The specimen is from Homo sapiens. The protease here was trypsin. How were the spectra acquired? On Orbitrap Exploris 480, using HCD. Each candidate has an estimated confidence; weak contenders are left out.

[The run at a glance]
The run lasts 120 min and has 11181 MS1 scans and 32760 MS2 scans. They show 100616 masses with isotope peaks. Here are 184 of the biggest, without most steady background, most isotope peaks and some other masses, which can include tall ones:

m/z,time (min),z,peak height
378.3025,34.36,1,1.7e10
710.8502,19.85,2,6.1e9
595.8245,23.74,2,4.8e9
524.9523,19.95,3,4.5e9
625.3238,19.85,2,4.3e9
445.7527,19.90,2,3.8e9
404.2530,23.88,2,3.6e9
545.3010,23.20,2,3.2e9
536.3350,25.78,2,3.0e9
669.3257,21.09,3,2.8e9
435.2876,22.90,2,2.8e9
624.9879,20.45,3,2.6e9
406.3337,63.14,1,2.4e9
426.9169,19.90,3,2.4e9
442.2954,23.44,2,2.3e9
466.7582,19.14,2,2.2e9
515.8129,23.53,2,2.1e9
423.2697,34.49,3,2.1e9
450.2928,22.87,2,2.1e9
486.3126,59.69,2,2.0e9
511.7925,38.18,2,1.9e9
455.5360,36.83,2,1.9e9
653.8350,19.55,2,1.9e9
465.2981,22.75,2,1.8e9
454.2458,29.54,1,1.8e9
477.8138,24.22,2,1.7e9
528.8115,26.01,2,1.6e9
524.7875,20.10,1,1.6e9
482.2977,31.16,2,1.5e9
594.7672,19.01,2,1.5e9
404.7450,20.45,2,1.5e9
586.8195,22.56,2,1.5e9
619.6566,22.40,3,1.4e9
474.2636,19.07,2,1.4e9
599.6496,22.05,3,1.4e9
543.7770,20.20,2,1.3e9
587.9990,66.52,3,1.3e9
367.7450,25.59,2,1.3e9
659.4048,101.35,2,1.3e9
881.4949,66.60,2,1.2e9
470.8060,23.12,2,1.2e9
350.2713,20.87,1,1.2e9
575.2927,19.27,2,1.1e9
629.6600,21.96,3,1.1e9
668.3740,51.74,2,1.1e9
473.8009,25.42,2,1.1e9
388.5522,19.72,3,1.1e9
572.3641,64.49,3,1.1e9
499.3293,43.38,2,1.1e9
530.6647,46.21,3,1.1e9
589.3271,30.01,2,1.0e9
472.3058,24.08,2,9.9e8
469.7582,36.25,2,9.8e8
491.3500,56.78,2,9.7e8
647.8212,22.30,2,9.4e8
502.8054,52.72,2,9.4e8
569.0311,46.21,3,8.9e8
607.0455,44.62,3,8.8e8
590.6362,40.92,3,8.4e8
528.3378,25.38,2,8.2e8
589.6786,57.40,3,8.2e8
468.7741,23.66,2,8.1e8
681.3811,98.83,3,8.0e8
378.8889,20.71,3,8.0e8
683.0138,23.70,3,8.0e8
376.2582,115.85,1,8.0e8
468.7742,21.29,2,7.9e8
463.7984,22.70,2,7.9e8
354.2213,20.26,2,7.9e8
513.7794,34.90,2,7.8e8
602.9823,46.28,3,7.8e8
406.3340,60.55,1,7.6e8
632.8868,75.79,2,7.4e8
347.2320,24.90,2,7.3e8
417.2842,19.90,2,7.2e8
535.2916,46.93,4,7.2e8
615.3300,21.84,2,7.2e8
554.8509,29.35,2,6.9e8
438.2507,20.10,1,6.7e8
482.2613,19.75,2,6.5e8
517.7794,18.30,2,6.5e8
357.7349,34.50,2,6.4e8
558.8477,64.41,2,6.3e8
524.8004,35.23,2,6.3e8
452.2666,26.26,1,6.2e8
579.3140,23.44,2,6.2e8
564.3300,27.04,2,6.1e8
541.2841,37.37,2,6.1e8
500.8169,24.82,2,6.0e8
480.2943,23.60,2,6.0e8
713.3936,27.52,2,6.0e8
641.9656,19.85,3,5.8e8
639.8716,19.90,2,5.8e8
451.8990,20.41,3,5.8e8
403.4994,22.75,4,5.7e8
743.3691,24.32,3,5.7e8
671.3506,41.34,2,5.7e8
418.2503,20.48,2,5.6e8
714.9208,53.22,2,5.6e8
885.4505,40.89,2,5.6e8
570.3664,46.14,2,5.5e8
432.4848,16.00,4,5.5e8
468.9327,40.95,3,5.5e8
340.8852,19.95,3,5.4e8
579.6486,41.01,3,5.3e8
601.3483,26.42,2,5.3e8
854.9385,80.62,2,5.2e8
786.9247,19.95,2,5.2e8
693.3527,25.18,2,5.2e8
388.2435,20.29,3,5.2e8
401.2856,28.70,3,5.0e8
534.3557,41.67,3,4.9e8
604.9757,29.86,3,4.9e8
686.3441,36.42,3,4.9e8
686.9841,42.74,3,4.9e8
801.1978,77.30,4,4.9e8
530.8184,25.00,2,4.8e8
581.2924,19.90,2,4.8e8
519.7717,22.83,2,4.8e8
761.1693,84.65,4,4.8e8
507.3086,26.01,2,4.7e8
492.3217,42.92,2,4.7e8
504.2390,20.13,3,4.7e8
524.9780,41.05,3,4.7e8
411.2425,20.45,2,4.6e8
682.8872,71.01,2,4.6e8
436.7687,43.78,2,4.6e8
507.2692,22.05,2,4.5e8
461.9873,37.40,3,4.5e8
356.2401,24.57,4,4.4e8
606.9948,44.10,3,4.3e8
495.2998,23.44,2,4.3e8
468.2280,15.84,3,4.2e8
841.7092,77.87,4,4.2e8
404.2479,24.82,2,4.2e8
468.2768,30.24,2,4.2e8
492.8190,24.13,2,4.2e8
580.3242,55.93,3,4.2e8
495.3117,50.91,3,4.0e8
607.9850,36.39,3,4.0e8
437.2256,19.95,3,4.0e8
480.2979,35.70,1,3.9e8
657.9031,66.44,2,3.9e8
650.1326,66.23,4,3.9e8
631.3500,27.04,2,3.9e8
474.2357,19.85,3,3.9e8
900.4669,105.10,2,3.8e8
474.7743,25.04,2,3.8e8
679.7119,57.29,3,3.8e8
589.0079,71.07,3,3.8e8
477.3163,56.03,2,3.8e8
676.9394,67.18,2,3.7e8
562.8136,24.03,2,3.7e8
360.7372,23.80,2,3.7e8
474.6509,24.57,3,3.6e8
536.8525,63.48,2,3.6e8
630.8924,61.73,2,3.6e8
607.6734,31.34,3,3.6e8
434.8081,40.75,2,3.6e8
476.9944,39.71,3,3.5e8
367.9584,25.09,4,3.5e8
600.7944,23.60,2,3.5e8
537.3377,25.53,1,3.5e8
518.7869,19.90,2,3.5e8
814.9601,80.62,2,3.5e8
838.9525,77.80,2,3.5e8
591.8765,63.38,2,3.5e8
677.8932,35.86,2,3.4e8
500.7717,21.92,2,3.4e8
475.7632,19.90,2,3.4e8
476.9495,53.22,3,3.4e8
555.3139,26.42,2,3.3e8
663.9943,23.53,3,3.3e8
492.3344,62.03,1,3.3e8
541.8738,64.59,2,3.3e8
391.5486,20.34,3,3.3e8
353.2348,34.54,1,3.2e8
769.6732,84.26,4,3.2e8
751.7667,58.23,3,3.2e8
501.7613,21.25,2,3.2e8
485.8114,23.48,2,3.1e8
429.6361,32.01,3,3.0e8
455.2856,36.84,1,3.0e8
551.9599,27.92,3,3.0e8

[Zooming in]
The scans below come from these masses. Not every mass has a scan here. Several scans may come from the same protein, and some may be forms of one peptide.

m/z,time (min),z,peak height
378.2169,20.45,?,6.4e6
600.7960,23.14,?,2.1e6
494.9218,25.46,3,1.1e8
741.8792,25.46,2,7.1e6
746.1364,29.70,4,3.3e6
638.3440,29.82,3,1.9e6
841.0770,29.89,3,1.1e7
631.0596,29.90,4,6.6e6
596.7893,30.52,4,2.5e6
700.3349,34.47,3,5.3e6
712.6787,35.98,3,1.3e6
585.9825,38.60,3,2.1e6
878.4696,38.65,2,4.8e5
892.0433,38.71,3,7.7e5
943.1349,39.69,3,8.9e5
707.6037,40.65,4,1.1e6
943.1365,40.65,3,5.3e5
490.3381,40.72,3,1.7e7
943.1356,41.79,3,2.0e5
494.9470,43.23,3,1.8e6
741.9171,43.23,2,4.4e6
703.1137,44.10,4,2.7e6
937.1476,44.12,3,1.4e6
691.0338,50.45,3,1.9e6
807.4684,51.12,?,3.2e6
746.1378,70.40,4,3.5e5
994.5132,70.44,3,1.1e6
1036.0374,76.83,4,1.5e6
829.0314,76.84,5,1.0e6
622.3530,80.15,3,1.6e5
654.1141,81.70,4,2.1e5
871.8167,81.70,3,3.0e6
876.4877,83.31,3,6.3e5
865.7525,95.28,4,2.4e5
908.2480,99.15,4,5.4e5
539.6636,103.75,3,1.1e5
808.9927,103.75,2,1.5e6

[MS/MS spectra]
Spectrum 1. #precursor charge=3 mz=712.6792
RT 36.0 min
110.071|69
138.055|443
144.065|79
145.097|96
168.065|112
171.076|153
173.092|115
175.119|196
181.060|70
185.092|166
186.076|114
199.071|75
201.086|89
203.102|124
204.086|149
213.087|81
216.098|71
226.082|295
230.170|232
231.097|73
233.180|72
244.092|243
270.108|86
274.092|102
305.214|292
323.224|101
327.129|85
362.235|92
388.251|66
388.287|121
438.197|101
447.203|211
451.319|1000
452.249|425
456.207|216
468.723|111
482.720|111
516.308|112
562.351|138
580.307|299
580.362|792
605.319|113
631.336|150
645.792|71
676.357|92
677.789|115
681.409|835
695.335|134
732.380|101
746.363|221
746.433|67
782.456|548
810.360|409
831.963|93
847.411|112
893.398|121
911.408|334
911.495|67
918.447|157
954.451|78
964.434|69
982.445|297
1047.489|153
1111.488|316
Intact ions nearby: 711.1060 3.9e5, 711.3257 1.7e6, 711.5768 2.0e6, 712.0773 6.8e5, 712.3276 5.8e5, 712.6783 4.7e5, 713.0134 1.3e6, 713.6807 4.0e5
Ions assigned: y1 (451.319); y2 (580.362); y3 (681.409); y4 (782.456); y5 (911.495); b1 (452.249); b2 (580.307); b3 (695.335); b4 (810.360); b5 (911.408); b6 (982.445); b7 (1111.488); y2-H2O (562.351); b2-CH4SO (516.308); b3-CH4SO (631.336); b4-CH4SO (746.363); b5-CH4SO (847.411); b5-H2O (893.398); b6-CH4SO (918.447); b6-H2O (964.434); b7-CH4SO (1047.489); a6 (954.451); TA-CO internal (145.097); TA internal (173.092); TT-H2O internal (185.092); AE internal (201.086); TT internal (203.102); ET-H2O internal (213.087); QN[+0.9840]-CO internal (216.098); ET internal (231.097); QN[+0.9840] internal (244.092); cleaved tag (305.214)
Ranking:
#1 [+304.2071]-M[+15.9949]QN[+0.9840]DTAENETTEK[+304.2071] - 0.95
From: Caldesmon (CALD1, Q05682)

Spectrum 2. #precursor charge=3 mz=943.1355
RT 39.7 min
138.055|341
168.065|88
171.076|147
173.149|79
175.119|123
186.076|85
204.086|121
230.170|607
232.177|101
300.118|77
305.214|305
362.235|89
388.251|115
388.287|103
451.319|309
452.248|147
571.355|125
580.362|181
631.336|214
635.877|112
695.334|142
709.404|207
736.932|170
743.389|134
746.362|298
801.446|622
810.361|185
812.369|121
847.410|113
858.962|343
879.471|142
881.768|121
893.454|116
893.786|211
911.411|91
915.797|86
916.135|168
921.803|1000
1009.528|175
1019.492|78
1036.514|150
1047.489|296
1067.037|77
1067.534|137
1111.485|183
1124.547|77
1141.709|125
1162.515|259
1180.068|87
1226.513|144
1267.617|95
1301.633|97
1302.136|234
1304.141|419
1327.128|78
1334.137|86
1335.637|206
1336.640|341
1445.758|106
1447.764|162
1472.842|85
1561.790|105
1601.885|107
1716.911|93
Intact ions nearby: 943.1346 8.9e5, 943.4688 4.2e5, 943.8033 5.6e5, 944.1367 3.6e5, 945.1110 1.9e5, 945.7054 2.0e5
Compared with scan 1, this peptide measures about 691.37 Da heavier. Shared peaks include scan 1's b1, b3, b4, b5, b7, y1 and y2.
Ions assigned: y1 (451.319); y2 (580.362); y3 (709.404); y4 (1141.709); y4++ (571.355); y5++ (635.877); y7 (1472.842); y7++ (736.932); y8 (1601.885); y8++ (801.446); y9 (1716.911); y9++ (858.962); y12++ (1009.528); y13++ (1067.037); y14++ (1124.547); b1 (452.248); b3 (695.334); b4 (810.361); b5 (911.411); b7 (1111.485); b8 (1226.513); y15-NH3++ (1180.068); b3-CH4SO (631.336); b4-CH4SO (746.362); b5-CH4SO (847.410); b7-CH4SO (1047.489); b8-CH4SO (1162.515); parent-CH4SO+++ (921.803); cleaved tag (305.214); y13++ isotope (1067.534)
Ranking:
#1 [+304.2071]-M[+15.9949]QN[+0.9840]DTAEN[+0.9840]ETTEK[+304.2071]EEK[+304.2071] - 0.90
#2 [+304.2071]-M[+15.9949]Q[+0.9840]NDTAEN[+0.9840]ETTEK[+304.2071]EEK[+304.2071] - 0.10
From: Caldesmon (CALD1, Q05682)

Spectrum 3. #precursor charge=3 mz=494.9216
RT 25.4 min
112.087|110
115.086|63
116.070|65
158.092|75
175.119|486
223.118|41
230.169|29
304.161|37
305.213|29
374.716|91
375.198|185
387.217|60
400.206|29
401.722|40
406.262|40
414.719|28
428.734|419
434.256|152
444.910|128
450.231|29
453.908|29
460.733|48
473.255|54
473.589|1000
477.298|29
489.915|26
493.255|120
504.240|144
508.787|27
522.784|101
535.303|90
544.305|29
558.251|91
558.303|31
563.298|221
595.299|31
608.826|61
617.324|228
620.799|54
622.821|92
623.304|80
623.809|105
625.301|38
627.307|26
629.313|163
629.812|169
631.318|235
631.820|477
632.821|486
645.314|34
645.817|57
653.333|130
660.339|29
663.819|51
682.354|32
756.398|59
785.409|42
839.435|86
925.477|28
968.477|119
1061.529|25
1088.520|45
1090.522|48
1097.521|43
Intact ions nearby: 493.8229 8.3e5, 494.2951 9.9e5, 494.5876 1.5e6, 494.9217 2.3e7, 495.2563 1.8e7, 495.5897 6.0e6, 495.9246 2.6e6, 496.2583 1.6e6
Ions assigned: y1 (175.119); y2 (304.161); y3 (375.198); y4 (504.240); y5 (617.324); y6++ (387.217); y7++ (460.733); b1 (434.256); b2 (563.298); y1-NH3 (158.092); y6-NH3 (756.398); y7-CH4SO++ (428.734); b8-H2O++ (645.817); a1 (406.262); a2 (535.303); parent-CH4SO+++ (473.589); imm. R-NH3 (112.087); cleaved tag (305.213)
Ranking:
#1 [+304.2071]-EEM[+15.9949]RLEAER - 0.99
From: Caldesmon (CALD1, Q05682)

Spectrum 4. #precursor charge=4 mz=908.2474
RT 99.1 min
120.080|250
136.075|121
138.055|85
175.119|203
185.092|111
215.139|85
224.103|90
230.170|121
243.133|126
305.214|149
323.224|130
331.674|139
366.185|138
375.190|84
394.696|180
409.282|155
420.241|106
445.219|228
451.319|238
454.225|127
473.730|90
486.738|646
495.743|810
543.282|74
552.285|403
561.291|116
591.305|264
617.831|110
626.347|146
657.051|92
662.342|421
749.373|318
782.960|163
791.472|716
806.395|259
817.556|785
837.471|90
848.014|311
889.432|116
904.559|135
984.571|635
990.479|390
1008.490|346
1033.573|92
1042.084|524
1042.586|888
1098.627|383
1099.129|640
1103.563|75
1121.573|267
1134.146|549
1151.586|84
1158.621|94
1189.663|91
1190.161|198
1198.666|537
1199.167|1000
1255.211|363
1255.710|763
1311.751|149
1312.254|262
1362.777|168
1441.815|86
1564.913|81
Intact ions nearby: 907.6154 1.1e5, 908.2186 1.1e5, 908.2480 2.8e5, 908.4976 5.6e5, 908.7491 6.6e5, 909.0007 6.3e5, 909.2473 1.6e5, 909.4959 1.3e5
Ions assigned: y1 (175.119); y4 (817.556); y4++ (409.282); y11++ (791.472); y12++ (848.014); y13++ (904.559); y14++ (984.571); y15++ (1042.084); y16++ (1098.627); y17++ (1134.146); y18++ (1198.666); y19++ (1255.211); y20++ (1311.751); b1 (420.241); b3 (591.305); b4 (662.342); b5 (749.373); b6 (806.395); b8 (1008.490); b9 (1121.573); y11-NH3 (1564.913); y11-NH3++ (782.960); y15-NH3++ (1033.573); y18-H2O++ (1189.663); y18-NH3++ (1190.161); b7-H2O (889.432); b8-H2O (990.479); b9-H2O (1103.563); TL internal (215.139); LE internal (243.133); cleaved tag (305.214); y15++ isotope (1042.586); y16++ isotope (1099.129); y18++ isotope (1199.167); y19++ isotope (1255.710); y20++ isotope (1312.254)
Ranking:
#1 [+304.2071]-DGNASGTTLLEALDC[+57.0215]ILPPTRPTDK[+304.2071]PLR - 0.99
From: Elongation factor 1-alpha 1 (EEF1A1, P68104) (or a close relative)

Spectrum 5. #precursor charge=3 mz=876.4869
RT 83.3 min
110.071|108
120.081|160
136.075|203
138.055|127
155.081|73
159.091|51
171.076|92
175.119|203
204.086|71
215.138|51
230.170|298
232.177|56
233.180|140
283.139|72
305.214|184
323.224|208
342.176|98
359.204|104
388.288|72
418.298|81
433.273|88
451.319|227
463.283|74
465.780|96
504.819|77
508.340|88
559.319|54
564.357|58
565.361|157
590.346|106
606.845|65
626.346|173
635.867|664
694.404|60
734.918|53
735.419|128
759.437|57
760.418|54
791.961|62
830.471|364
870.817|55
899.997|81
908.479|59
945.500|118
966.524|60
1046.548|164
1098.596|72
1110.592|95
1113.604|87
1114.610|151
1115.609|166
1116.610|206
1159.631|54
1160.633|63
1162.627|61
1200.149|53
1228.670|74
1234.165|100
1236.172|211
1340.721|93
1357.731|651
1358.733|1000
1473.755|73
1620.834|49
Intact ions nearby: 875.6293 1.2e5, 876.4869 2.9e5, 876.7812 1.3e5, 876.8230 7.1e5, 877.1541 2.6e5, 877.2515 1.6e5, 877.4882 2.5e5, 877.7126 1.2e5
Ions assigned: y1 (175.119); y3 (359.204); y5 (559.319); y7 (759.437); y8 (830.471); y9 (945.500); y10 (1046.548); y11 (1159.631); y13 (1357.731); b1 (433.273); b3++ (504.819); b5++ (635.867); b7++ (734.918); y3-NH3 (342.176); parent-NH3+++ (870.817); imm. F (120.081); cleaved tag (305.214); y11 isotope (1160.633); y13 isotope (1358.733)
Ranking:
#1 [+304.2071]-QK[+304.2071]E[+14.0157]FDPTITDASLSLPSR - 0.80
#2 [+304.2071]-QK[+304.2071]EFD[+14.0157]PTITDASLSLPSR - 0.10
From: Caldesmon (CALD1, Q05682)

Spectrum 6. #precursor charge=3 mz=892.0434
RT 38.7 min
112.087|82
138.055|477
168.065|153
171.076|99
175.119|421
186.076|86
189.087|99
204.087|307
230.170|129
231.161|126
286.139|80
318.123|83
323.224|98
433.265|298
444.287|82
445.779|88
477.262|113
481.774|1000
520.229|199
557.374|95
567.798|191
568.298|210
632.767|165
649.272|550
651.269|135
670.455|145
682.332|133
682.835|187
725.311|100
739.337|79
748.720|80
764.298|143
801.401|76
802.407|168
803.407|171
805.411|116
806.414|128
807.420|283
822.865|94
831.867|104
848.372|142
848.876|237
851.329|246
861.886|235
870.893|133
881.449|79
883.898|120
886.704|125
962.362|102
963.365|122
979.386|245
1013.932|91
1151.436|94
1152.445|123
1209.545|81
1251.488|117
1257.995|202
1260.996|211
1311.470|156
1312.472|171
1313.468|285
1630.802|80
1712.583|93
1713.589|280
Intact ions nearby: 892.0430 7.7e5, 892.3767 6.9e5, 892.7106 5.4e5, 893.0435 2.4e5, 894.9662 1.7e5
Ions assigned: y1 (175.119); y4 (520.229); y5 (649.272); y6 (764.298); y7 (851.329); y8 (979.386); y10 (1151.436); y11 (1311.470); y15 (1712.583); b1++ (231.161); b5++ (481.774); b7++ (567.798); b9++ (682.332); b12++ (848.372); y2-NH3 (318.123); y8-NH3 (962.362); b2-NH3 (557.374); b3-NH3 (670.455); imm. R-NH3 (112.087); b7++ isotope (568.298); b9++ isotope (682.835); b12++ isotope (848.876); y8-NH3 isotope (963.365); y10 isotope (1152.445); y11 isotope (1312.472)
Ranking:
#1 [+304.2071]-RLLC[+57.0215]N[+0.9840]GDNDC[+57.0215]GDQSDEANC[+57.0215]R - 0.98
From: Complement component C8 beta chain (C8B, P07358)

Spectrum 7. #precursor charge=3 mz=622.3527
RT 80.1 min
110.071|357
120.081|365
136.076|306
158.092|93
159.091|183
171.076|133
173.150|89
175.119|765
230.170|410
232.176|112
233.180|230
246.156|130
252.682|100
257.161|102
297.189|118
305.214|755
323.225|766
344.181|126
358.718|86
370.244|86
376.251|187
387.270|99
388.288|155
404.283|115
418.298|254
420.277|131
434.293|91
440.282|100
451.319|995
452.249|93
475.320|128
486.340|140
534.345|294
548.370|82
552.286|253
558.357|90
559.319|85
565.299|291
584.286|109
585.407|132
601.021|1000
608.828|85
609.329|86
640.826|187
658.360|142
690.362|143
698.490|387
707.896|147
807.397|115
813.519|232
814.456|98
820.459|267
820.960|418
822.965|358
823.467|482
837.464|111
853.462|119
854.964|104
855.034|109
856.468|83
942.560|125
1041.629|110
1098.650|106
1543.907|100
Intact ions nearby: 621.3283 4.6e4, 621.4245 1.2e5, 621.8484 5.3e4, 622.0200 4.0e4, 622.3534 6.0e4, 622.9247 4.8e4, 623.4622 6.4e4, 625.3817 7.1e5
Ions assigned: y1 (175.119); y3 (387.270); y4 (486.340); y5 (585.407); y6 (698.490); y7 (813.519); y8 (942.560); y9 (1041.629); b7++ (584.286); b8++ (640.826); b9++ (690.362); y1-NH3 (158.092); y2-NH3 (257.161); y3-NH3 (370.244); b2-NH3 (559.319); b4-NH3 (807.397); b12-NH3++ (837.464); parent-CH4SO+++ (601.021); cleaved tag (305.214)
Ranking:
#1 [+304.2071]-RDTM[+15.9949]VEDLVVLVR - 0.99
From: Complement component C8 beta chain (C8B, P07358)

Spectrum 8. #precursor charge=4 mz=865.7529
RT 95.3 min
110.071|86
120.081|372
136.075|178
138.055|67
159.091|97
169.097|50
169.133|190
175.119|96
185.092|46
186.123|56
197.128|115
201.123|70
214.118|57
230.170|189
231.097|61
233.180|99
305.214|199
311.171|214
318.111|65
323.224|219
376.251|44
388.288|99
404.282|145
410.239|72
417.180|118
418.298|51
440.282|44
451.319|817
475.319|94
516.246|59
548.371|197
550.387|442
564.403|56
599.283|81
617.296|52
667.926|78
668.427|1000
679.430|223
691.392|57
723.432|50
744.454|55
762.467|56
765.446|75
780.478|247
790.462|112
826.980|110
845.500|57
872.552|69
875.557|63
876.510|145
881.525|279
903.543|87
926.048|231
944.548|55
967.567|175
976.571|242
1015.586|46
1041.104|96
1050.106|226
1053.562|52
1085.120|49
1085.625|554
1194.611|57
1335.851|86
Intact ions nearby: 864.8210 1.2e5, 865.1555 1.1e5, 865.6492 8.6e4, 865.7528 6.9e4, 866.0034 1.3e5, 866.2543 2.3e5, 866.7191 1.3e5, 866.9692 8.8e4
Ions assigned: y1 (451.319); y2 (550.387); y3 (679.430); y4 (780.478); y5 (881.525); b1 (404.282); b4 (691.392); b5 (790.462); b6 (903.543); b7 (1335.851); b7++ (668.427); b10++ (826.980); b11++ (876.510); b12++ (926.048); b13++ (976.571); b14++ (1050.106); b15++ (1085.625); y4-H2O (762.467); b9-H2O++ (744.454); b13-H2O++ (967.567); b14-H2O++ (1041.104); a6 (875.557); AP internal (169.097); PV-CO internal (169.133); VN-CO internal (186.123); PV internal (197.128); VT internal (201.123); VN internal (214.118); ET internal (231.097); PVN internal (311.171); P[+15.9949]GM[+15.9949] internal (318.111); PVNV internal (410.239); P[+15.9949]GM[+15.9949]V internal (417.180); P[+15.9949]GM[+15.9949]VV internal (516.246); P[+15.9949]GM[+15.9949]VVT internal (617.296); imm. F (120.081); cleaved tag (305.214)
Ranking:
#1 [+304.2071]-VETGVLK[+304.2071]P[+15.9949]GM[+15.9949]VVTFAPVNVTTEVK[+304.2071] - 0.75
From: Elongation factor 1-alpha 1 (EEF1A1, P68104) (or a close relative), if the peptide is right

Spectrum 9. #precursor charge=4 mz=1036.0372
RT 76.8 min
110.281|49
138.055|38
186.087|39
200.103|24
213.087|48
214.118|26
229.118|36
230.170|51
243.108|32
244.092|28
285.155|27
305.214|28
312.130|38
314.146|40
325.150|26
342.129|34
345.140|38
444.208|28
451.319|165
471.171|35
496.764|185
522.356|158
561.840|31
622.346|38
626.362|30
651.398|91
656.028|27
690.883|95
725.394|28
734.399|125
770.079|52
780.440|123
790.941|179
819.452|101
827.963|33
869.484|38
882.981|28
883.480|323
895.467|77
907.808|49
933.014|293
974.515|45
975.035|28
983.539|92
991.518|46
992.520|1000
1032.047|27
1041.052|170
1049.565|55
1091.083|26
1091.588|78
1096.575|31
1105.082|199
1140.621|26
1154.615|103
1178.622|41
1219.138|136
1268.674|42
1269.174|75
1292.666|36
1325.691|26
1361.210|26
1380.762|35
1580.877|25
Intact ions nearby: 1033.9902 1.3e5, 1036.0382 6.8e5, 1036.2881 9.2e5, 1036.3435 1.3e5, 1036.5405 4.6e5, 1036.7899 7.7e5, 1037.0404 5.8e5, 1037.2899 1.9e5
Ions assigned: y1 (451.319); y2 (522.356); y3 (651.398); y4 (780.440); y5 (895.467); y6 (992.520); y6++ (496.764); y7 (1091.588); y8 (1178.622); y9 (1292.666); b4++ (561.840); b5++ (626.362); b6 (1380.762); b6++ (690.883); b7++ (734.399); b8 (1580.877); b8++ (790.941); b9++ (819.452); b10++ (883.480); b11++ (933.014); b12++ (983.539); b13++ (1041.052); b14++ (1105.082); b15++ (1154.615); b16++ (1219.138); b17++ (1268.674); b18++ (1325.691); b19++ (1361.210); y6-H2O (974.515); b7-H2O++ (725.394); b13-H2O++ (1032.047); b14-NH3++ (1096.575); GQ internal (186.087); AQ internal (200.103); PD internal (213.087); VN internal (214.118); VE internal (229.118); QN internal (243.108); DQ internal (244.092); GQV internal (285.155); NAQ internal (314.146); PDE internal (342.129); TDQ internal (345.140); QVTD internal (444.208); PDEE internal (471.171); cleaved tag (305.214); b17++ isotope (1269.174)
Ranking:
#1 [+304.2071]-QK[+304.2071]QEEESLGQVTDQVEVNAQNSVPDEEAK[+304.2071] - 0.99
From: Caldesmon (CALD1, Q05682)

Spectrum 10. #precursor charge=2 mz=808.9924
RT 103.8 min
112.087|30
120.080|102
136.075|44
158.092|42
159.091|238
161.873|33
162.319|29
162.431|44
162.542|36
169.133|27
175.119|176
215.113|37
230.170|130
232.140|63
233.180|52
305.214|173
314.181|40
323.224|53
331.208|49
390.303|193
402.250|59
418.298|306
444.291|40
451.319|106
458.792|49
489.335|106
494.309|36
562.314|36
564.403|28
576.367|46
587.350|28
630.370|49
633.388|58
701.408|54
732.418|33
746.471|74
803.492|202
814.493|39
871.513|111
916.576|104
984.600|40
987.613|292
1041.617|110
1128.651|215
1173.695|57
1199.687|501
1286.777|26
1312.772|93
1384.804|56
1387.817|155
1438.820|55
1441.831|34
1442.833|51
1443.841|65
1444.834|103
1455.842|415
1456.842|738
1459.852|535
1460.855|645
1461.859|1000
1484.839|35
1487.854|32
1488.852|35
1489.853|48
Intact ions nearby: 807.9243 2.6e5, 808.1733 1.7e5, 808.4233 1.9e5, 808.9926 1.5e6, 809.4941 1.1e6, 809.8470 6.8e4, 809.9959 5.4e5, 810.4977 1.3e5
Ions assigned: y1 (175.119); y2 (232.140); y3 (331.208); y4 (444.291); y5 (630.370); y6 (701.408); y7 (814.493); y8 (871.513); y9 (984.600); y10 (1041.617); y11 (1128.651); y12 (1199.687); b1 (418.298); b2 (489.335); b3 (576.367); b4 (633.388); b5 (746.471); b6 (803.492); b7 (916.576); b8 (987.613); b9 (1173.695); b10 (1286.777); y1-NH3 (158.092); y2-NH3 (215.113); y3-NH3 (314.181); a1 (390.303); imm. R-NH3 (112.087); imm. W (159.091); cleaved tag (305.214)
Ranking:
#1 [+304.2071]-IASGLGLAWIVGR - 0.99
From: Glutathione S-transferase 3, mitochondrial (MGST3, O14880)

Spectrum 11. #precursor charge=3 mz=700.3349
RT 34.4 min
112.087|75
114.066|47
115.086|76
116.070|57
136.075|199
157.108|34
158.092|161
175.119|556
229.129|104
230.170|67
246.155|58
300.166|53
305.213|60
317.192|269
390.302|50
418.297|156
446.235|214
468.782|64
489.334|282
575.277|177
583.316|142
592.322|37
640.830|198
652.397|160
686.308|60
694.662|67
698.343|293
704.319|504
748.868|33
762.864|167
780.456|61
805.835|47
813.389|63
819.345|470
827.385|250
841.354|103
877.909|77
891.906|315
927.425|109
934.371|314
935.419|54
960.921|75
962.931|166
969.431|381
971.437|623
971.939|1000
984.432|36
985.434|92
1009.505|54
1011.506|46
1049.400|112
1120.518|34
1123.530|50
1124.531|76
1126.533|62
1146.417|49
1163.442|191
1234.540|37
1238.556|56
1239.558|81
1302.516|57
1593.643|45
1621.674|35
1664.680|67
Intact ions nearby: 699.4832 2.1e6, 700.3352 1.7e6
Ions assigned: y1 (175.119); y2 (246.155); y3 (317.192); y4 (446.235); y5 (575.277); y6 (704.319); y7 (819.345); y8 (934.371); y9 (1049.400); y10 (1163.442); y13++ (805.835); y14++ (841.354); b1 (418.297); b2 (489.334); b3 (652.397); b4 (780.456); b5++ (468.782); b7++ (583.316); b8++ (640.830); b9++ (698.343); b10++ (762.864); b11++ (827.385); b12++ (891.906); b13++ (927.425); y1-H2O (157.108); y1-NH3 (158.092); y2-NH3 (229.129); y3-NH3 (300.166); y6-H2O (686.308); y10-NH3 (1146.417); y11-NH3 (1302.516); y13-NH3 (1593.643); y14-NH3 (1664.680); a1 (390.302); parent-NH3+++ (694.662); imm. R-NH3 (112.087); imm. Y (136.075); cleaved tag (305.213)
Ranking:
#1 [+304.2071]-IAYQRNDDDEEEAAR - 0.99
From: Caldesmon (CALD1, Q05682)

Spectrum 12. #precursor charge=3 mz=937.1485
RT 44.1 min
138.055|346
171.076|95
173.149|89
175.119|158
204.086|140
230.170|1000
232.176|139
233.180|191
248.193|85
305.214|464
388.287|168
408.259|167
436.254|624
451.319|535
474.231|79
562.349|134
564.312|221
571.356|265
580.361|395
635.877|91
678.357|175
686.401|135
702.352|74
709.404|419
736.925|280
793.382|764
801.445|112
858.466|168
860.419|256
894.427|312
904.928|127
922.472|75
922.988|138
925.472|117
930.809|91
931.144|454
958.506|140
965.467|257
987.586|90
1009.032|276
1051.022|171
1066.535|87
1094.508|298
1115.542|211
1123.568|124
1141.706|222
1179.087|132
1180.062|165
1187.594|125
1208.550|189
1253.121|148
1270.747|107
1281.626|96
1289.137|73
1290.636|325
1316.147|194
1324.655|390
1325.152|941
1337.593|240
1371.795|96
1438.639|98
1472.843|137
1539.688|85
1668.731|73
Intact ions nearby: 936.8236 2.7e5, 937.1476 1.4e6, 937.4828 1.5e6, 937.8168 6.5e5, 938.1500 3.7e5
Against scan 2, the neutral mass is about 17.96 Da lighter. Shared peaks include scan 2's y2, y3, y4, y4++, y5++, y7, y7++ and y8++. Moved by the same mass: that scan's b8 to 1208.550.
Ions assigned: y1 (451.319); y2 (580.361); y3 (709.404); y4 (1141.706); y4++ (571.356); y5 (1270.747); y5++ (635.877); y6 (1371.795); y6++ (686.401); y7 (1472.843); y7++ (736.925); y8++ (801.445); y9++ (858.466); y10++ (922.988); y11++ (958.506); y12++ (1009.032); y13++ (1066.535); y14++ (1123.568); y15++ (1187.594); b1 (436.254); b2 (564.312); b3 (678.357); b4 (793.382); b5 (894.427); b6 (965.467); b7 (1094.508); b8 (1208.550); b9 (1337.593); b10 (1438.639); b11 (1539.688); b12 (1668.731); b13++ (1051.022); b14++ (1115.542); b15++ (1180.062); y2-H2O (562.349); y15-NH3++ (1179.087); a1 (408.259); parent-H2O+++ (931.144); cleaved tag (305.214)
Ranking:
#1 [+304.2071]-MQNDTAENETTEK[+304.2071]EEK[+304.2071] - 0.99
From: Caldesmon (CALD1, Q05682)

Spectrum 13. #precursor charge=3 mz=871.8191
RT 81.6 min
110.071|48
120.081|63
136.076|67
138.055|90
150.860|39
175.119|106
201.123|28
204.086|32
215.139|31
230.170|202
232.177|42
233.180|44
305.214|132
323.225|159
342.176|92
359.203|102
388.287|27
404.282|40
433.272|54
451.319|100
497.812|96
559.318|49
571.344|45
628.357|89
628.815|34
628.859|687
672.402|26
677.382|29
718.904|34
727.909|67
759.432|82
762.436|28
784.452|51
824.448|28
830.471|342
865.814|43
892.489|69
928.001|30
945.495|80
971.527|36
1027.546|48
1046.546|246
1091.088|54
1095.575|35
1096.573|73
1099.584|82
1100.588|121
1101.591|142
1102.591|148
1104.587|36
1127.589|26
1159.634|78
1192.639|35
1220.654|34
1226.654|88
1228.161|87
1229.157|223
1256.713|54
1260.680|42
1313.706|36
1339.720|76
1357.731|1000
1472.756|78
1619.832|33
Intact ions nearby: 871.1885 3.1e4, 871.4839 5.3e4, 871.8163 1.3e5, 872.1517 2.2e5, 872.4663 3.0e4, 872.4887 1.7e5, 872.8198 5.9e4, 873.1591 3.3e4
Ions assigned: y1 (175.119); y3 (359.203); y5 (559.318); y6 (672.402); y7 (759.432); y8 (830.471); y9 (945.495); y10 (1046.546); y11 (1159.634); y12 (1260.680); y13 (1357.731); y14 (1472.756); y15 (1619.832); y17++ (1091.088); b1 (433.272); b3++ (497.812); b4++ (571.344); b5 (1256.713); b5++ (628.859); b6++ (677.382); b7++ (727.909); b8++ (784.452); b10++ (892.489); b11++ (928.001); b12++ (971.527); y3-NH3 (342.176); y13-H2O (1339.720); b7-H2O++ (718.904); parent-H2O+++ (865.814); SL internal (201.123); TI internal (215.139); K[+304.2071]EFD internal (824.448); imm. F (120.081); cleaved tag (305.214)
Ranking:
#1 [+304.2071]-QK[+304.2071]EFDPTITDASLSLPSR - 0.99
From: Caldesmon (CALD1, Q05682)

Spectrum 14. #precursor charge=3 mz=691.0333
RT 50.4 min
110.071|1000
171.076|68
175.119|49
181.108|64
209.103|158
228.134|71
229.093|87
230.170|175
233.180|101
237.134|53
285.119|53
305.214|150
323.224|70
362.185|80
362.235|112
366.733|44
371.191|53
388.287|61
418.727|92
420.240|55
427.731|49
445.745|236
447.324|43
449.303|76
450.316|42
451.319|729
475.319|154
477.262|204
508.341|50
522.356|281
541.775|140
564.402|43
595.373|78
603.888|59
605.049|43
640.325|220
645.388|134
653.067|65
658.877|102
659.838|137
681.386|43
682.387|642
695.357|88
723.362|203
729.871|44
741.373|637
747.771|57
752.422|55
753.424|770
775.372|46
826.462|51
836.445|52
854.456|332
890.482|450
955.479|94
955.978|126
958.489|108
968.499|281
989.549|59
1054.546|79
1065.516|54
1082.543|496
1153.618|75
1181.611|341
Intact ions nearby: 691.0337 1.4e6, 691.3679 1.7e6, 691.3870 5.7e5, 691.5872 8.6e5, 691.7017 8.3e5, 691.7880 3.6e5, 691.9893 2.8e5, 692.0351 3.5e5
Ions assigned: y1 (451.319); y2 (522.356); y3 (682.387); y4 (753.424); y5 (890.482); y5++ (445.745); y6 (989.549); b1 (362.235); b2 (477.262); b3 (640.325); b4 (741.373); b5 (854.456); b6 (968.499); b7 (1082.543); b8 (1181.611); b9++ (659.838); b10++ (695.357); b11++ (775.372); b4-H2O (723.362); b5-H2O (836.445); b7-NH3 (1065.516); a5 (826.462); a7 (1054.546); a8 (1153.618); HA-CO internal (181.108); HA internal (209.103); LN internal (228.134); NN internal (229.093); VH internal (237.134); imm. H (110.071); cleaved tag (305.214)
Ranking:
#1 [+304.2071]-GDYTLNNVHAC[+57.0215]AK[+304.2071] - 0.99
From: Complement component C8 beta chain (C8B, P07358)

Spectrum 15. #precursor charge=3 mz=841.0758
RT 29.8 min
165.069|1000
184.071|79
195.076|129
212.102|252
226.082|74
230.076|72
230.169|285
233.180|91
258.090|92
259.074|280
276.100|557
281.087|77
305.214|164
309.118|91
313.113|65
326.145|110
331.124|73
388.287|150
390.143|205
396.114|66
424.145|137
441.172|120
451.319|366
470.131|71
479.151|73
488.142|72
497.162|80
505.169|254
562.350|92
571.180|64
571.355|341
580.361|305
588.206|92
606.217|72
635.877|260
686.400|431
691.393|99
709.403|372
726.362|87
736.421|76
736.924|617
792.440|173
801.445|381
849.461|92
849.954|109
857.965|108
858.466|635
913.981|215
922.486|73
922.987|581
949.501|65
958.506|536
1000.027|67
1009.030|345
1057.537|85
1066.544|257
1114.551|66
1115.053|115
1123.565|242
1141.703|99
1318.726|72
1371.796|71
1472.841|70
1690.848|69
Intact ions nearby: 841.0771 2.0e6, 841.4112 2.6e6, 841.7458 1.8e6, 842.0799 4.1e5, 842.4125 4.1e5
Against scan 12, this peptide measures about 288.22 Da lighter. Recurring here: scan 12's y7++, y8++, y9++, y10++, y11++, y12++, y13++ and y14++. Moved by the same mass: that scan's b2 to 276.100, b3 to 390.143, b4 to 505.169, b5 to 606.217.
Ions assigned: y1 (451.319); y2 (580.361); y3 (709.403); y4 (1141.703); y4++ (571.355); y5++ (635.877); y6 (1371.796); y6++ (686.400); y7 (1472.841); y7++ (736.924); y8++ (801.445); y9++ (858.466); y10++ (922.987); y11++ (958.506); y12++ (1009.030); y13++ (1066.544); y14++ (1123.565); b2 (276.100); b3 (390.143); b4 (505.169); b5 (606.217); y2-H2O (562.350); y3-H2O (691.393); y8-H2O++ (792.440); y9-H2O++ (849.461); y9-NH3++ (849.954); y10-H2O++ (913.981); y11-H2O++ (949.501); y12-H2O++ (1000.027); y13-H2O++ (1057.537); y14-H2O++ (1114.551); y14-NH3++ (1115.053); b2-CH4SO (212.102); b2-H2O (258.090); b2-NH3 (259.074); b3-CH4SO (326.145); b4-CH4SO (441.172); b4-NH3 (488.142); b5-H2O (588.206); ND internal (230.076); NDT-H2O internal (313.113); NDT internal (331.124); cleaved tag (305.214)
Ranking:
#1 M[+15.9949]QNDTAENETTEK[+304.2071]EEK[+304.2071] - 0.99
From: Caldesmon (CALD1, Q05682)

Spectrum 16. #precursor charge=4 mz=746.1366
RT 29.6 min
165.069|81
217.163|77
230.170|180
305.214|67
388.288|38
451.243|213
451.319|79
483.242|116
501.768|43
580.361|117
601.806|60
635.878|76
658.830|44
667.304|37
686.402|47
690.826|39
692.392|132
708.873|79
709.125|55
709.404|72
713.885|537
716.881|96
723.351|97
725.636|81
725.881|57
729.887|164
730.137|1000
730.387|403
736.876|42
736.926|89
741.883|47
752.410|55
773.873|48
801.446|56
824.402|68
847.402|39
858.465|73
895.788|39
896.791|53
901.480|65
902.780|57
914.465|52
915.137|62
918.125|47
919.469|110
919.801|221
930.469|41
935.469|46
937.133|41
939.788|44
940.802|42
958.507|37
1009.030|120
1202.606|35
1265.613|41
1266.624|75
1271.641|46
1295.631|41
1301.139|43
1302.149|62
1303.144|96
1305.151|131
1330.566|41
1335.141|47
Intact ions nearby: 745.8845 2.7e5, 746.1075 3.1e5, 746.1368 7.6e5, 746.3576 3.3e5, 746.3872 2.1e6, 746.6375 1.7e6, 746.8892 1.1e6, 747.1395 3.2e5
Compared with scan 15, this peptide measures about 460.31 Da heavier. Shared peaks include that scan's y3, y5++, y6++, y7++, y8++, y9++, y11++ and y12++.
Ions assigned: y1 (451.319); y2 (580.361); y3 (709.404); y5++ (635.878); y6++ (686.402); y7++ (736.926); y8++ (801.446); y9++ (858.465); y11++ (958.507); y12++ (1009.030); b5++ (483.242); b9++ (690.826); b5-CH4SO (901.480); b8-CH4SO (1202.606); parent-CH4SO++++ (730.137); parent-NH3++++ (741.883); cleaved tag (305.214); parent-CH4SO++++ isotope (730.387)
Ranking:
#1 [+304.2071]-RM[+15.9949]QNDTAENETTEK[+304.2071]EEK[+304.2071] - 0.99
From: Caldesmon (CALD1, Q05682)

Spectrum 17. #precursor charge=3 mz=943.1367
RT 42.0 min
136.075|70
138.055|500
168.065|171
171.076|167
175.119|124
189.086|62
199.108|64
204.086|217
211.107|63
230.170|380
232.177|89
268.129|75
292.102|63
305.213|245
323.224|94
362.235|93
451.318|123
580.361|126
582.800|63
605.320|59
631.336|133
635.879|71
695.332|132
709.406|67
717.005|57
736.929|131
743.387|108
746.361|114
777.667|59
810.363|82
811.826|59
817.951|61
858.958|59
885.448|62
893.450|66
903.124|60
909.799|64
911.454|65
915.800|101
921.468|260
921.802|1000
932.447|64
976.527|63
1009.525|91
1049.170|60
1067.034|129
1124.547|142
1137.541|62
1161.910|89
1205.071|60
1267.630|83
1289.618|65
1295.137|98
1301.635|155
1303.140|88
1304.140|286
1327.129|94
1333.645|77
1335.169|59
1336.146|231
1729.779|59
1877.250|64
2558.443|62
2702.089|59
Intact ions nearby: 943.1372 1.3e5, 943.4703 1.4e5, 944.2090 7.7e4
The same precursor as scan 2, but 2 min later. The peaks in common include scan 2's y1, y2, y3, y5++, y7++, y9++, y12++ and y13++.
Ions assigned: y1 (451.318); y2 (580.361); y3 (709.406); y5++ (635.879); y7++ (736.929); y9++ (858.958); y12++ (1009.525); y13++ (1067.034); b3 (695.332); b4 (810.363); b14++ (1124.547); b3-CH4SO (631.336); b4-CH4SO (746.361); parent-CH4SO+++ (921.802); cleaved tag (305.213)
Ranking:
#1 [+304.2071]-M[+15.9949]QN[+0.9840]DTAEN[+0.9840]ETTEK[+304.2071]EEK[+304.2071] - 0.75
#2 [+304.2071]-M[+15.9949]Q[+0.9840]NDTAEN[+0.9840]ETTEK[+304.2071]EEK[+304.2071] - 0.10
From: Caldesmon (CALD1, Q05682)

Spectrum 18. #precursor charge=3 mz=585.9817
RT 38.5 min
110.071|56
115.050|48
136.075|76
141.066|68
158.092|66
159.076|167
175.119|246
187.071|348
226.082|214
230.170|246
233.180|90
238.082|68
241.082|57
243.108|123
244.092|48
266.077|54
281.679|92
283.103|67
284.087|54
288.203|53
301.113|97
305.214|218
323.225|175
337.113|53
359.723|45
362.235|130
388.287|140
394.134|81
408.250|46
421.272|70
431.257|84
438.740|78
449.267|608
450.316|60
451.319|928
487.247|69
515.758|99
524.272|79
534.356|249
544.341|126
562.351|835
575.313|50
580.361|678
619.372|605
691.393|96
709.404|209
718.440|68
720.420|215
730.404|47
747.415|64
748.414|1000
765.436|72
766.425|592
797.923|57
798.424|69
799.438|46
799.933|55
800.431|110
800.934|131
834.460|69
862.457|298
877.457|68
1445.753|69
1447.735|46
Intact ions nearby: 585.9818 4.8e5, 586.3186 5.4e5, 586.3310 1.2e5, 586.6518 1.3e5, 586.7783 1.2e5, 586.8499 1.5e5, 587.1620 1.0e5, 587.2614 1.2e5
Ions assigned: y1 (451.319); y2 (580.361); y3 (709.404); y4 (766.425); b1 (362.235); b2 (449.267); b3 (562.351); b4 (619.372); b5 (748.414); b6 (862.457); y2-H2O++ (281.679); y3-H2O (691.393); y5-NH3 (877.457); y5-H2O++ (438.740); b2-H2O (431.257); b3-H2O (544.341); b5-H2O (730.404); a2 (421.272); a3 (534.356); a5 (720.420); a6 (834.460); GE-CO internal (159.076); GE internal (187.071); EN-H2O internal (226.082); NQ internal (243.108); EN internal (244.092); GEN-H2O internal (283.103); GEN internal (301.113); cleaved tag (305.214)
Ranking:
#1 [+304.2071]-GSIGENQGEEK[+304.2071] - 0.99
From: a variant or close relative of Caldesmon (CALD1, Q05682)

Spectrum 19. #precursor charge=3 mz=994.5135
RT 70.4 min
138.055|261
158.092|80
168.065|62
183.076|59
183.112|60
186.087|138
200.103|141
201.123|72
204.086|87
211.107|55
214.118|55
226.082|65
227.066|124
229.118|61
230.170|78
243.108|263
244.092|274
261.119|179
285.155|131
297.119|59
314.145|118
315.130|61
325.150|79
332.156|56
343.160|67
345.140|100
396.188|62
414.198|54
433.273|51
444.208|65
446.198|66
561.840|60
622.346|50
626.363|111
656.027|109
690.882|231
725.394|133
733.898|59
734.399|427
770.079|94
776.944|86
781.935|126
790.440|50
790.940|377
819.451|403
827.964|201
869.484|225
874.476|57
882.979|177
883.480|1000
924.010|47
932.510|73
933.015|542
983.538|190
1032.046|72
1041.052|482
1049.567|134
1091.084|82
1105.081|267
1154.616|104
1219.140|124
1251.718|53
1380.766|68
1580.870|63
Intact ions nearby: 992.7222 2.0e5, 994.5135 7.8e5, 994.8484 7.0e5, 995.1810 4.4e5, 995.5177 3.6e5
Relative to scan 9, the neutral mass is about 1159.60 Da lighter. Recurring here: scan 9's b9++, b10++, b11++, b12++, b13++, b14++, b15++ and b16++.
Ions assigned: y2 (261.119); y3 (332.156); y4 (446.198); b1 (433.273); b4++ (561.840); b5 (1251.718); b5++ (626.363); b6 (1380.766); b6++ (690.882); b7++ (734.399); b8 (1580.870); b8++ (790.940); b9++ (819.451); b10++ (883.480); b11++ (933.015); b12++ (983.538); b13++ (1041.052); b14++ (1105.081); b15++ (1154.616); b16++ (1219.140); y2-H2O (243.108); y2-NH3 (244.092); y3-H2O (314.145); y3-NH3 (315.130); b7-H2O++ (725.394); b8-H2O++ (781.935); b10-H2O++ (874.476); b11-H2O++ (924.010); b13-H2O++ (1032.046); GQ-CO internal (158.092); SL-H2O internal (183.112); GQ internal (186.087); AQ internal (200.103); SL internal (201.123); VE-H2O internal (211.107); VN internal (214.118); VE internal (229.118); GQV internal (285.155); DQV internal (343.160); TDQ internal (345.140); EVNA internal (414.198); QVTD internal (444.208)
Ranking:
#1 [+304.2071]-QK[+304.2071]QEEESLGQVTDQVEVNAQN - 0.99
From: Caldesmon (CALD1, Q05682)

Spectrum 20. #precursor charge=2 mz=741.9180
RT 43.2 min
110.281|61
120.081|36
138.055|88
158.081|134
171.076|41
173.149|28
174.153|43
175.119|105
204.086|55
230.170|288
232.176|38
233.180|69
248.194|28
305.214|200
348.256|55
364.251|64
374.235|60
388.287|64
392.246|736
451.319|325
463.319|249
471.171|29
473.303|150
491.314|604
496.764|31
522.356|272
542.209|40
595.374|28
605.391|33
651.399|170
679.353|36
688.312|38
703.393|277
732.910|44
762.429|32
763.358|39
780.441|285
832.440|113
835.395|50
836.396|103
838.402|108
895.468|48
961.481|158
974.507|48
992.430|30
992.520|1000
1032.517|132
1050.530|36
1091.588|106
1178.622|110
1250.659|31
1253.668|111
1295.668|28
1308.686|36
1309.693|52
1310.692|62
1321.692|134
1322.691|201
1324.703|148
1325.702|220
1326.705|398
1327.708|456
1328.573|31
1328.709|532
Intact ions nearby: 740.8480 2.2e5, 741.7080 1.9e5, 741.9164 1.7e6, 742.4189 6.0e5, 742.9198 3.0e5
Relative to scan 9, the neutral mass is about 2658.30 Da lighter. Shared peaks include scan 9's y1, y2, y3, y4, y5, y6, y6++ and y7.
Ions assigned: y1 (451.319); y2 (522.356); y3 (651.399); y4 (780.441); y5 (895.468); y6 (992.520); y6++ (496.764); y7 (1091.588); b1 (392.246); b2 (491.314); b4 (703.393); b5 (832.440); b6 (961.481); b7 (1032.517); y4-H2O (762.429); y6-H2O (974.507); b2-H2O (473.303); a1 (364.251); a2 (463.319); parent-H2O++ (732.910); PDEE internal (471.171); PDEEA internal (542.209); cleaved tag (305.214)
Ranking:
#1 [+304.2071]-SVPDEEAK[+304.2071] - 0.99
From: Caldesmon (CALD1, Q05682)

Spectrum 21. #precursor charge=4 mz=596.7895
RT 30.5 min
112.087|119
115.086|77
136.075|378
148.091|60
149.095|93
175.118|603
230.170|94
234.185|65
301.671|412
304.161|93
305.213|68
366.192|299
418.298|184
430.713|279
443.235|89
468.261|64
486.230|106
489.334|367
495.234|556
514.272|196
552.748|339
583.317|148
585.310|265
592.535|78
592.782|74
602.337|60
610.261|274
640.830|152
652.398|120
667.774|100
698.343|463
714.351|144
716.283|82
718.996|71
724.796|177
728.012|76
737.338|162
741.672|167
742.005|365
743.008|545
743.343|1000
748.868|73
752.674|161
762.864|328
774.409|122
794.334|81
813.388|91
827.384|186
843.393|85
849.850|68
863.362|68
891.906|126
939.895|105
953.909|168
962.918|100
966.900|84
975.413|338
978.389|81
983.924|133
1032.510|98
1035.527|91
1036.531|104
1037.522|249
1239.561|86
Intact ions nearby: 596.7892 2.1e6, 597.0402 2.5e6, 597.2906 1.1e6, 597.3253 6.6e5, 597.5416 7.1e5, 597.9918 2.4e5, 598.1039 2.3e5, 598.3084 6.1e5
Against scan 11, this peptide measures about 285.15 Da heavier. Recurring here: scan 11's b3, b7++, b8++, b9++, b10++, b11++, b12++ and y1. Shifted by that mass, divided by the ion's charge: that scan's y3 to 602.337 (y5 here), y14++ to 983.924 (y16++ here).
Ions assigned: y1 (175.118); y2 (304.161); y5 (602.337); y5++ (301.671); y6++ (366.192); y7++ (430.713); y8++ (495.234); y9++ (552.748); y10++ (610.261); y11++ (667.774); y12++ (724.796); y16++ (983.924); b1 (418.298); b2 (489.334); b3 (652.398); b7++ (583.317); b8++ (640.830); b9++ (698.343); b10++ (762.864); b11++ (827.384); b12++ (891.906); y3-NH3 (443.235); y4-NH3 (514.272); y5-NH3 (585.310); y6-NH3 (714.351); y7-NH3 (843.393); y8-H2O++ (486.230); y12-NH3++ (716.283); y13-NH3++ (794.334); y15-NH3++ (939.895); y16-NH3++ (975.413); parent-NH3++++ (592.535); imm. R-NH3 (112.087); imm. Y (136.075); cleaved tag (305.213); parent-NH3++++ isotope (592.782)
Ranking:
#1 [+304.2071]-IAYQRNDDDEEEAARER - 0.99
From: Caldesmon (CALD1, Q05682)

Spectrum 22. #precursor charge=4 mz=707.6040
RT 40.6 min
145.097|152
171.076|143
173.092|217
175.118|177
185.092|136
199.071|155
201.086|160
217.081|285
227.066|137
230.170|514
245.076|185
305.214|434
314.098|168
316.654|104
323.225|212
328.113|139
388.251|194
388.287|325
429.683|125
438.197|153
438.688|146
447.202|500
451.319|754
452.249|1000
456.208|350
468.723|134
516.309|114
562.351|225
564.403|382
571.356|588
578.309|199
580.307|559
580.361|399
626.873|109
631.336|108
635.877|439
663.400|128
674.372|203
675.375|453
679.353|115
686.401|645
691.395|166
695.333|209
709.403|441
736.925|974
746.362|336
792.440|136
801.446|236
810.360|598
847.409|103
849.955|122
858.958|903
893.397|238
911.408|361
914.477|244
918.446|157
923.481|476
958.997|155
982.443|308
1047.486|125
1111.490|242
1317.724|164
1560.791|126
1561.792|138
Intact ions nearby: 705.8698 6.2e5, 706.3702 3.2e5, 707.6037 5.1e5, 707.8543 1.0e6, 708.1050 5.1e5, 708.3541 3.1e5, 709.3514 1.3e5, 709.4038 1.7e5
The same neutral mass as scan 2, at another charge. The peaks in common include scan 2's y1, y2, y3, y4++, y5++, y7++, y8++ and y9++.
Ions assigned: y1 (451.319); y2 (580.361); y3 (709.403); y4++ (571.356); y5++ (635.877); y6++ (686.401); y7++ (736.925); y8++ (801.446); y9++ (858.958); y10++ (923.481); y11++ (958.997); b1 (452.249); b2 (580.307); b3 (695.333); b4 (810.360); b5 (911.408); b6 (982.443); b7 (1111.490); y2-H2O (562.351); y3-H2O (691.395); y5-H2O++ (626.873); y8-H2O++ (792.440); y9-H2O++ (849.955); y10-H2O++ (914.477); b2-CH4SO (516.309); b3-CH4SO (631.336); b4-CH4SO (746.362); b5-CH4SO (847.409); b5-H2O (893.397); b6-CH4SO (918.446); b7-CH4SO (1047.486); TA-CO internal (145.097); TA internal (173.092); DT-H2O internal (199.071); AE internal (201.086); DT internal (217.081); EN[+0.9840]-H2O internal (227.066); EN[+0.9840] internal (245.076); TEK[+304.2071] internal (663.400); cleaved tag (305.214)
Ranking:
#1 [+304.2071]-M[+15.9949]QN[+0.9840]DTAEN[+0.9840]ETTEK[+304.2071]EEK[+304.2071] - 0.95
From: Caldesmon (CALD1, Q05682)

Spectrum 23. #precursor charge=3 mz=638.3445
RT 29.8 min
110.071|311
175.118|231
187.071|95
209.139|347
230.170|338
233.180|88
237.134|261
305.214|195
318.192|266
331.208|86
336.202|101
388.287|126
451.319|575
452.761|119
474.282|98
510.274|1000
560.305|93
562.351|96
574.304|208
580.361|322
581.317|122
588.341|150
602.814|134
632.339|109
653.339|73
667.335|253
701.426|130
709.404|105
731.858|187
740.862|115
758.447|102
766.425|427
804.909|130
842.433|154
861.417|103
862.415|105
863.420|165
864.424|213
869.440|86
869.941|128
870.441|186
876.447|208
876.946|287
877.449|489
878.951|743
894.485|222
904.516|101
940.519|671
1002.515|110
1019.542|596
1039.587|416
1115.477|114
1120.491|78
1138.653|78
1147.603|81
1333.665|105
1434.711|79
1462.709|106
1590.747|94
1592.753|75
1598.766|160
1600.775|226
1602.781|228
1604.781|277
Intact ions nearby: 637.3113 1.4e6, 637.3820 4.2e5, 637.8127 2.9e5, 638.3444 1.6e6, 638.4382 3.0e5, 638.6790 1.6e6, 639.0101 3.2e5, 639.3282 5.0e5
Relative to scan 18, the neutral mass is about 157.09 Da heavier. Shared peaks include scan 18's y1, y2, y3 and y4. Moved by the same mass: scan 18's b6 to 1019.542 (b7 here).
Ions assigned: y1 (451.319); y2 (580.361); y3 (709.404); y4 (766.425); y5 (894.485); b6 (904.516); b6++ (452.761); b7 (1019.542); b7++ (510.274); b8 (1147.603); b8++ (574.304); b9++ (602.814); b10 (1333.665); b10++ (667.335); b11 (1462.709); b11++ (731.858); y2-H2O (562.351); y5-NH3 (877.449); y11-H2O (1434.711); b3-NH3 (588.341); b4-NH3 (701.426); b5-NH3 (758.447); b7-NH3 (1002.515); parent-H2O+++ (632.339); GE internal (187.071); cleaved tag (305.214)
Ranking:
#1 [+304.2071]-RGSIGEN[+0.9840]QGEEK[+304.2071] - 0.99
From: a variant or close relative of Caldesmon (CALD1, Q05682)

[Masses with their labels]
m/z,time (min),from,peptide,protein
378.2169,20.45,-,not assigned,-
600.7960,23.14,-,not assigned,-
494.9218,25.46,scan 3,[+304.2071]-EEM[+15.9949]RLEAER,CALD1
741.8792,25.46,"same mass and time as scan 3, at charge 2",[+304.2071]-EEM[+15.9949]RLEAER,CALD1
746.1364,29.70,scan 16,[+304.2071]-RM[+15.9949]QNDTAENETTEK[+304.2071]EEK[+304.2071],CALD1
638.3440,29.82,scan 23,[+304.2071]-RGSIGEN[+0.9840]QGEEK[+304.2071],a variant or close relative of CALD1
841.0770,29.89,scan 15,M[+15.9949]QNDTAENETTEK[+304.2071]EEK[+304.2071],CALD1
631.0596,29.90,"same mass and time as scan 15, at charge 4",M[+15.9949]QNDTAENETTEK[+304.2071]EEK[+304.2071],CALD1
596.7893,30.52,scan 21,[+304.2071]-IAYQRNDDDEEEAARER,CALD1
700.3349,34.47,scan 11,[+304.2071]-IAYQRNDDDEEEAAR,CALD1
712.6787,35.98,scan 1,[+304.2071]-M[+15.9949]QN[+0.9840]DTAENETTEK[+304.2071],CALD1
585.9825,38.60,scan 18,[+304.2071]-GSIGENQGEEK[+304.2071],a variant or close relative of CALD1
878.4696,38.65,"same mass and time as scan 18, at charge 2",[+304.2071]-GSIGENQGEEK[+304.2071],a variant or close relative of CALD1
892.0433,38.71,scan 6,[+304.2071]-RLLC[+57.0215]N[+0.9840]GDNDC[+57.0215]GDQSDEANC[+57.0215]R,C8B
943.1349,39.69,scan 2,[+304.2071]-M[+15.9949]QN[+0.9840]DTAEN[+0.9840]ETTEK[+304.2071]EEK[+304.2071] (site uncertain),CALD1
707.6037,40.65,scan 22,[+304.2071]-M[+15.9949]QN[+0.9840]DTAEN[+0.9840]ETTEK[+304.2071]EEK[+304.2071],CALD1
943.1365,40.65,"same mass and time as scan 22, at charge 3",[+304.2071]-M[+15.9949]QN[+0.9840]DTAEN[+0.9840]ETTEK[+304.2071]EEK[+304.2071],CALD1
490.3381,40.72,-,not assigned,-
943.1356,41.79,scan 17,[+304.2071]-M[+15.9949]QN[+0.9840]DTAEN[+0.9840]ETTEK[+304.2071]EEK[+304.2071] (site uncertain),CALD1
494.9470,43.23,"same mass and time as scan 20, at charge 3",[+304.2071]-SVPDEEAK[+304.2071],CALD1
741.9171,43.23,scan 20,[+304.2071]-SVPDEEAK[+304.2071],CALD1
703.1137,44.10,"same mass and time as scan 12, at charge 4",[+304.2071]-MQNDTAENETTEK[+304.2071]EEK[+304.2071],CALD1
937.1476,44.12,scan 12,[+304.2071]-MQNDTAENETTEK[+304.2071]EEK[+304.2071],CALD1
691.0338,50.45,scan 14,[+304.2071]-GDYTLNNVHAC[+57.0215]AK[+304.2071],C8B
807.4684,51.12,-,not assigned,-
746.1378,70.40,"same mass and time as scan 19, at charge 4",[+304.2071]-QK[+304.2071]QEEESLGQVTDQVEVNAQN,CALD1
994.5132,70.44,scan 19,[+304.2071]-QK[+304.2071]QEEESLGQVTDQVEVNAQN,CALD1
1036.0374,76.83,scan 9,[+304.2071]-QK[+304.2071]QEEESLGQVTDQVEVNAQNSVPDEEAK[+304.2071],CALD1
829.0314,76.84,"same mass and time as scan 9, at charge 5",[+304.2071]-QK[+304.2071]QEEESLGQVTDQVEVNAQNSVPDEEAK[+304.2071],CALD1
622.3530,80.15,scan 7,[+304.2071]-RDTM[+15.9949]VEDLVVLVR,C8B
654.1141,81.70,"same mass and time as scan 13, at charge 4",[+304.2071]-QK[+304.2071]EFDPTITDASLSLPSR,CALD1
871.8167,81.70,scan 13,[+304.2071]-QK[+304.2071]EFDPTITDASLSLPSR,CALD1
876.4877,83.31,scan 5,[+304.2071]-QK[+304.2071]E[+14.0157]FDPTITDASLSLPSR (site uncertain),CALD1
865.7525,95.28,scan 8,[+304.2071]-VETGVLK[+304.2071]P[+15.9949]GM[+15.9949]VVTFAPVNVTTEVK[+304.2071] (uncertain),"EEF1A1 (or a close relative), if the peptide is right"
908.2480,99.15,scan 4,[+304.2071]-DGNASGTTLLEALDC[+57.0215]ILPPTRPTDK[+304.2071]PLR,EEF1A1 (or a close relative)
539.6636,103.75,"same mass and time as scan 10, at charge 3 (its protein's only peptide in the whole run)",[+304.2071]-IASGLGLAWIVGR,MGST3 (rests on one peptide)
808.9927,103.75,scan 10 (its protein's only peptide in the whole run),[+304.2071]-IASGLGLAWIVGR,MGST3 (rests on one peptide)

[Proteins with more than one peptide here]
- Scans 1, 2, 3, 5, 9, 11, 12, 13, 15, 16, 17, 18, 19, 20, 21, 22 and 23: 12 peptides of Caldesmon (CALD1, Q05682) or of its close relatives.
- Scans 6, 7 and 14: 3 peptides of Complement component C8 beta chain (C8B, P07358). These scans cover residues 137-156, 368-380 and 416-428 of its 591 residues.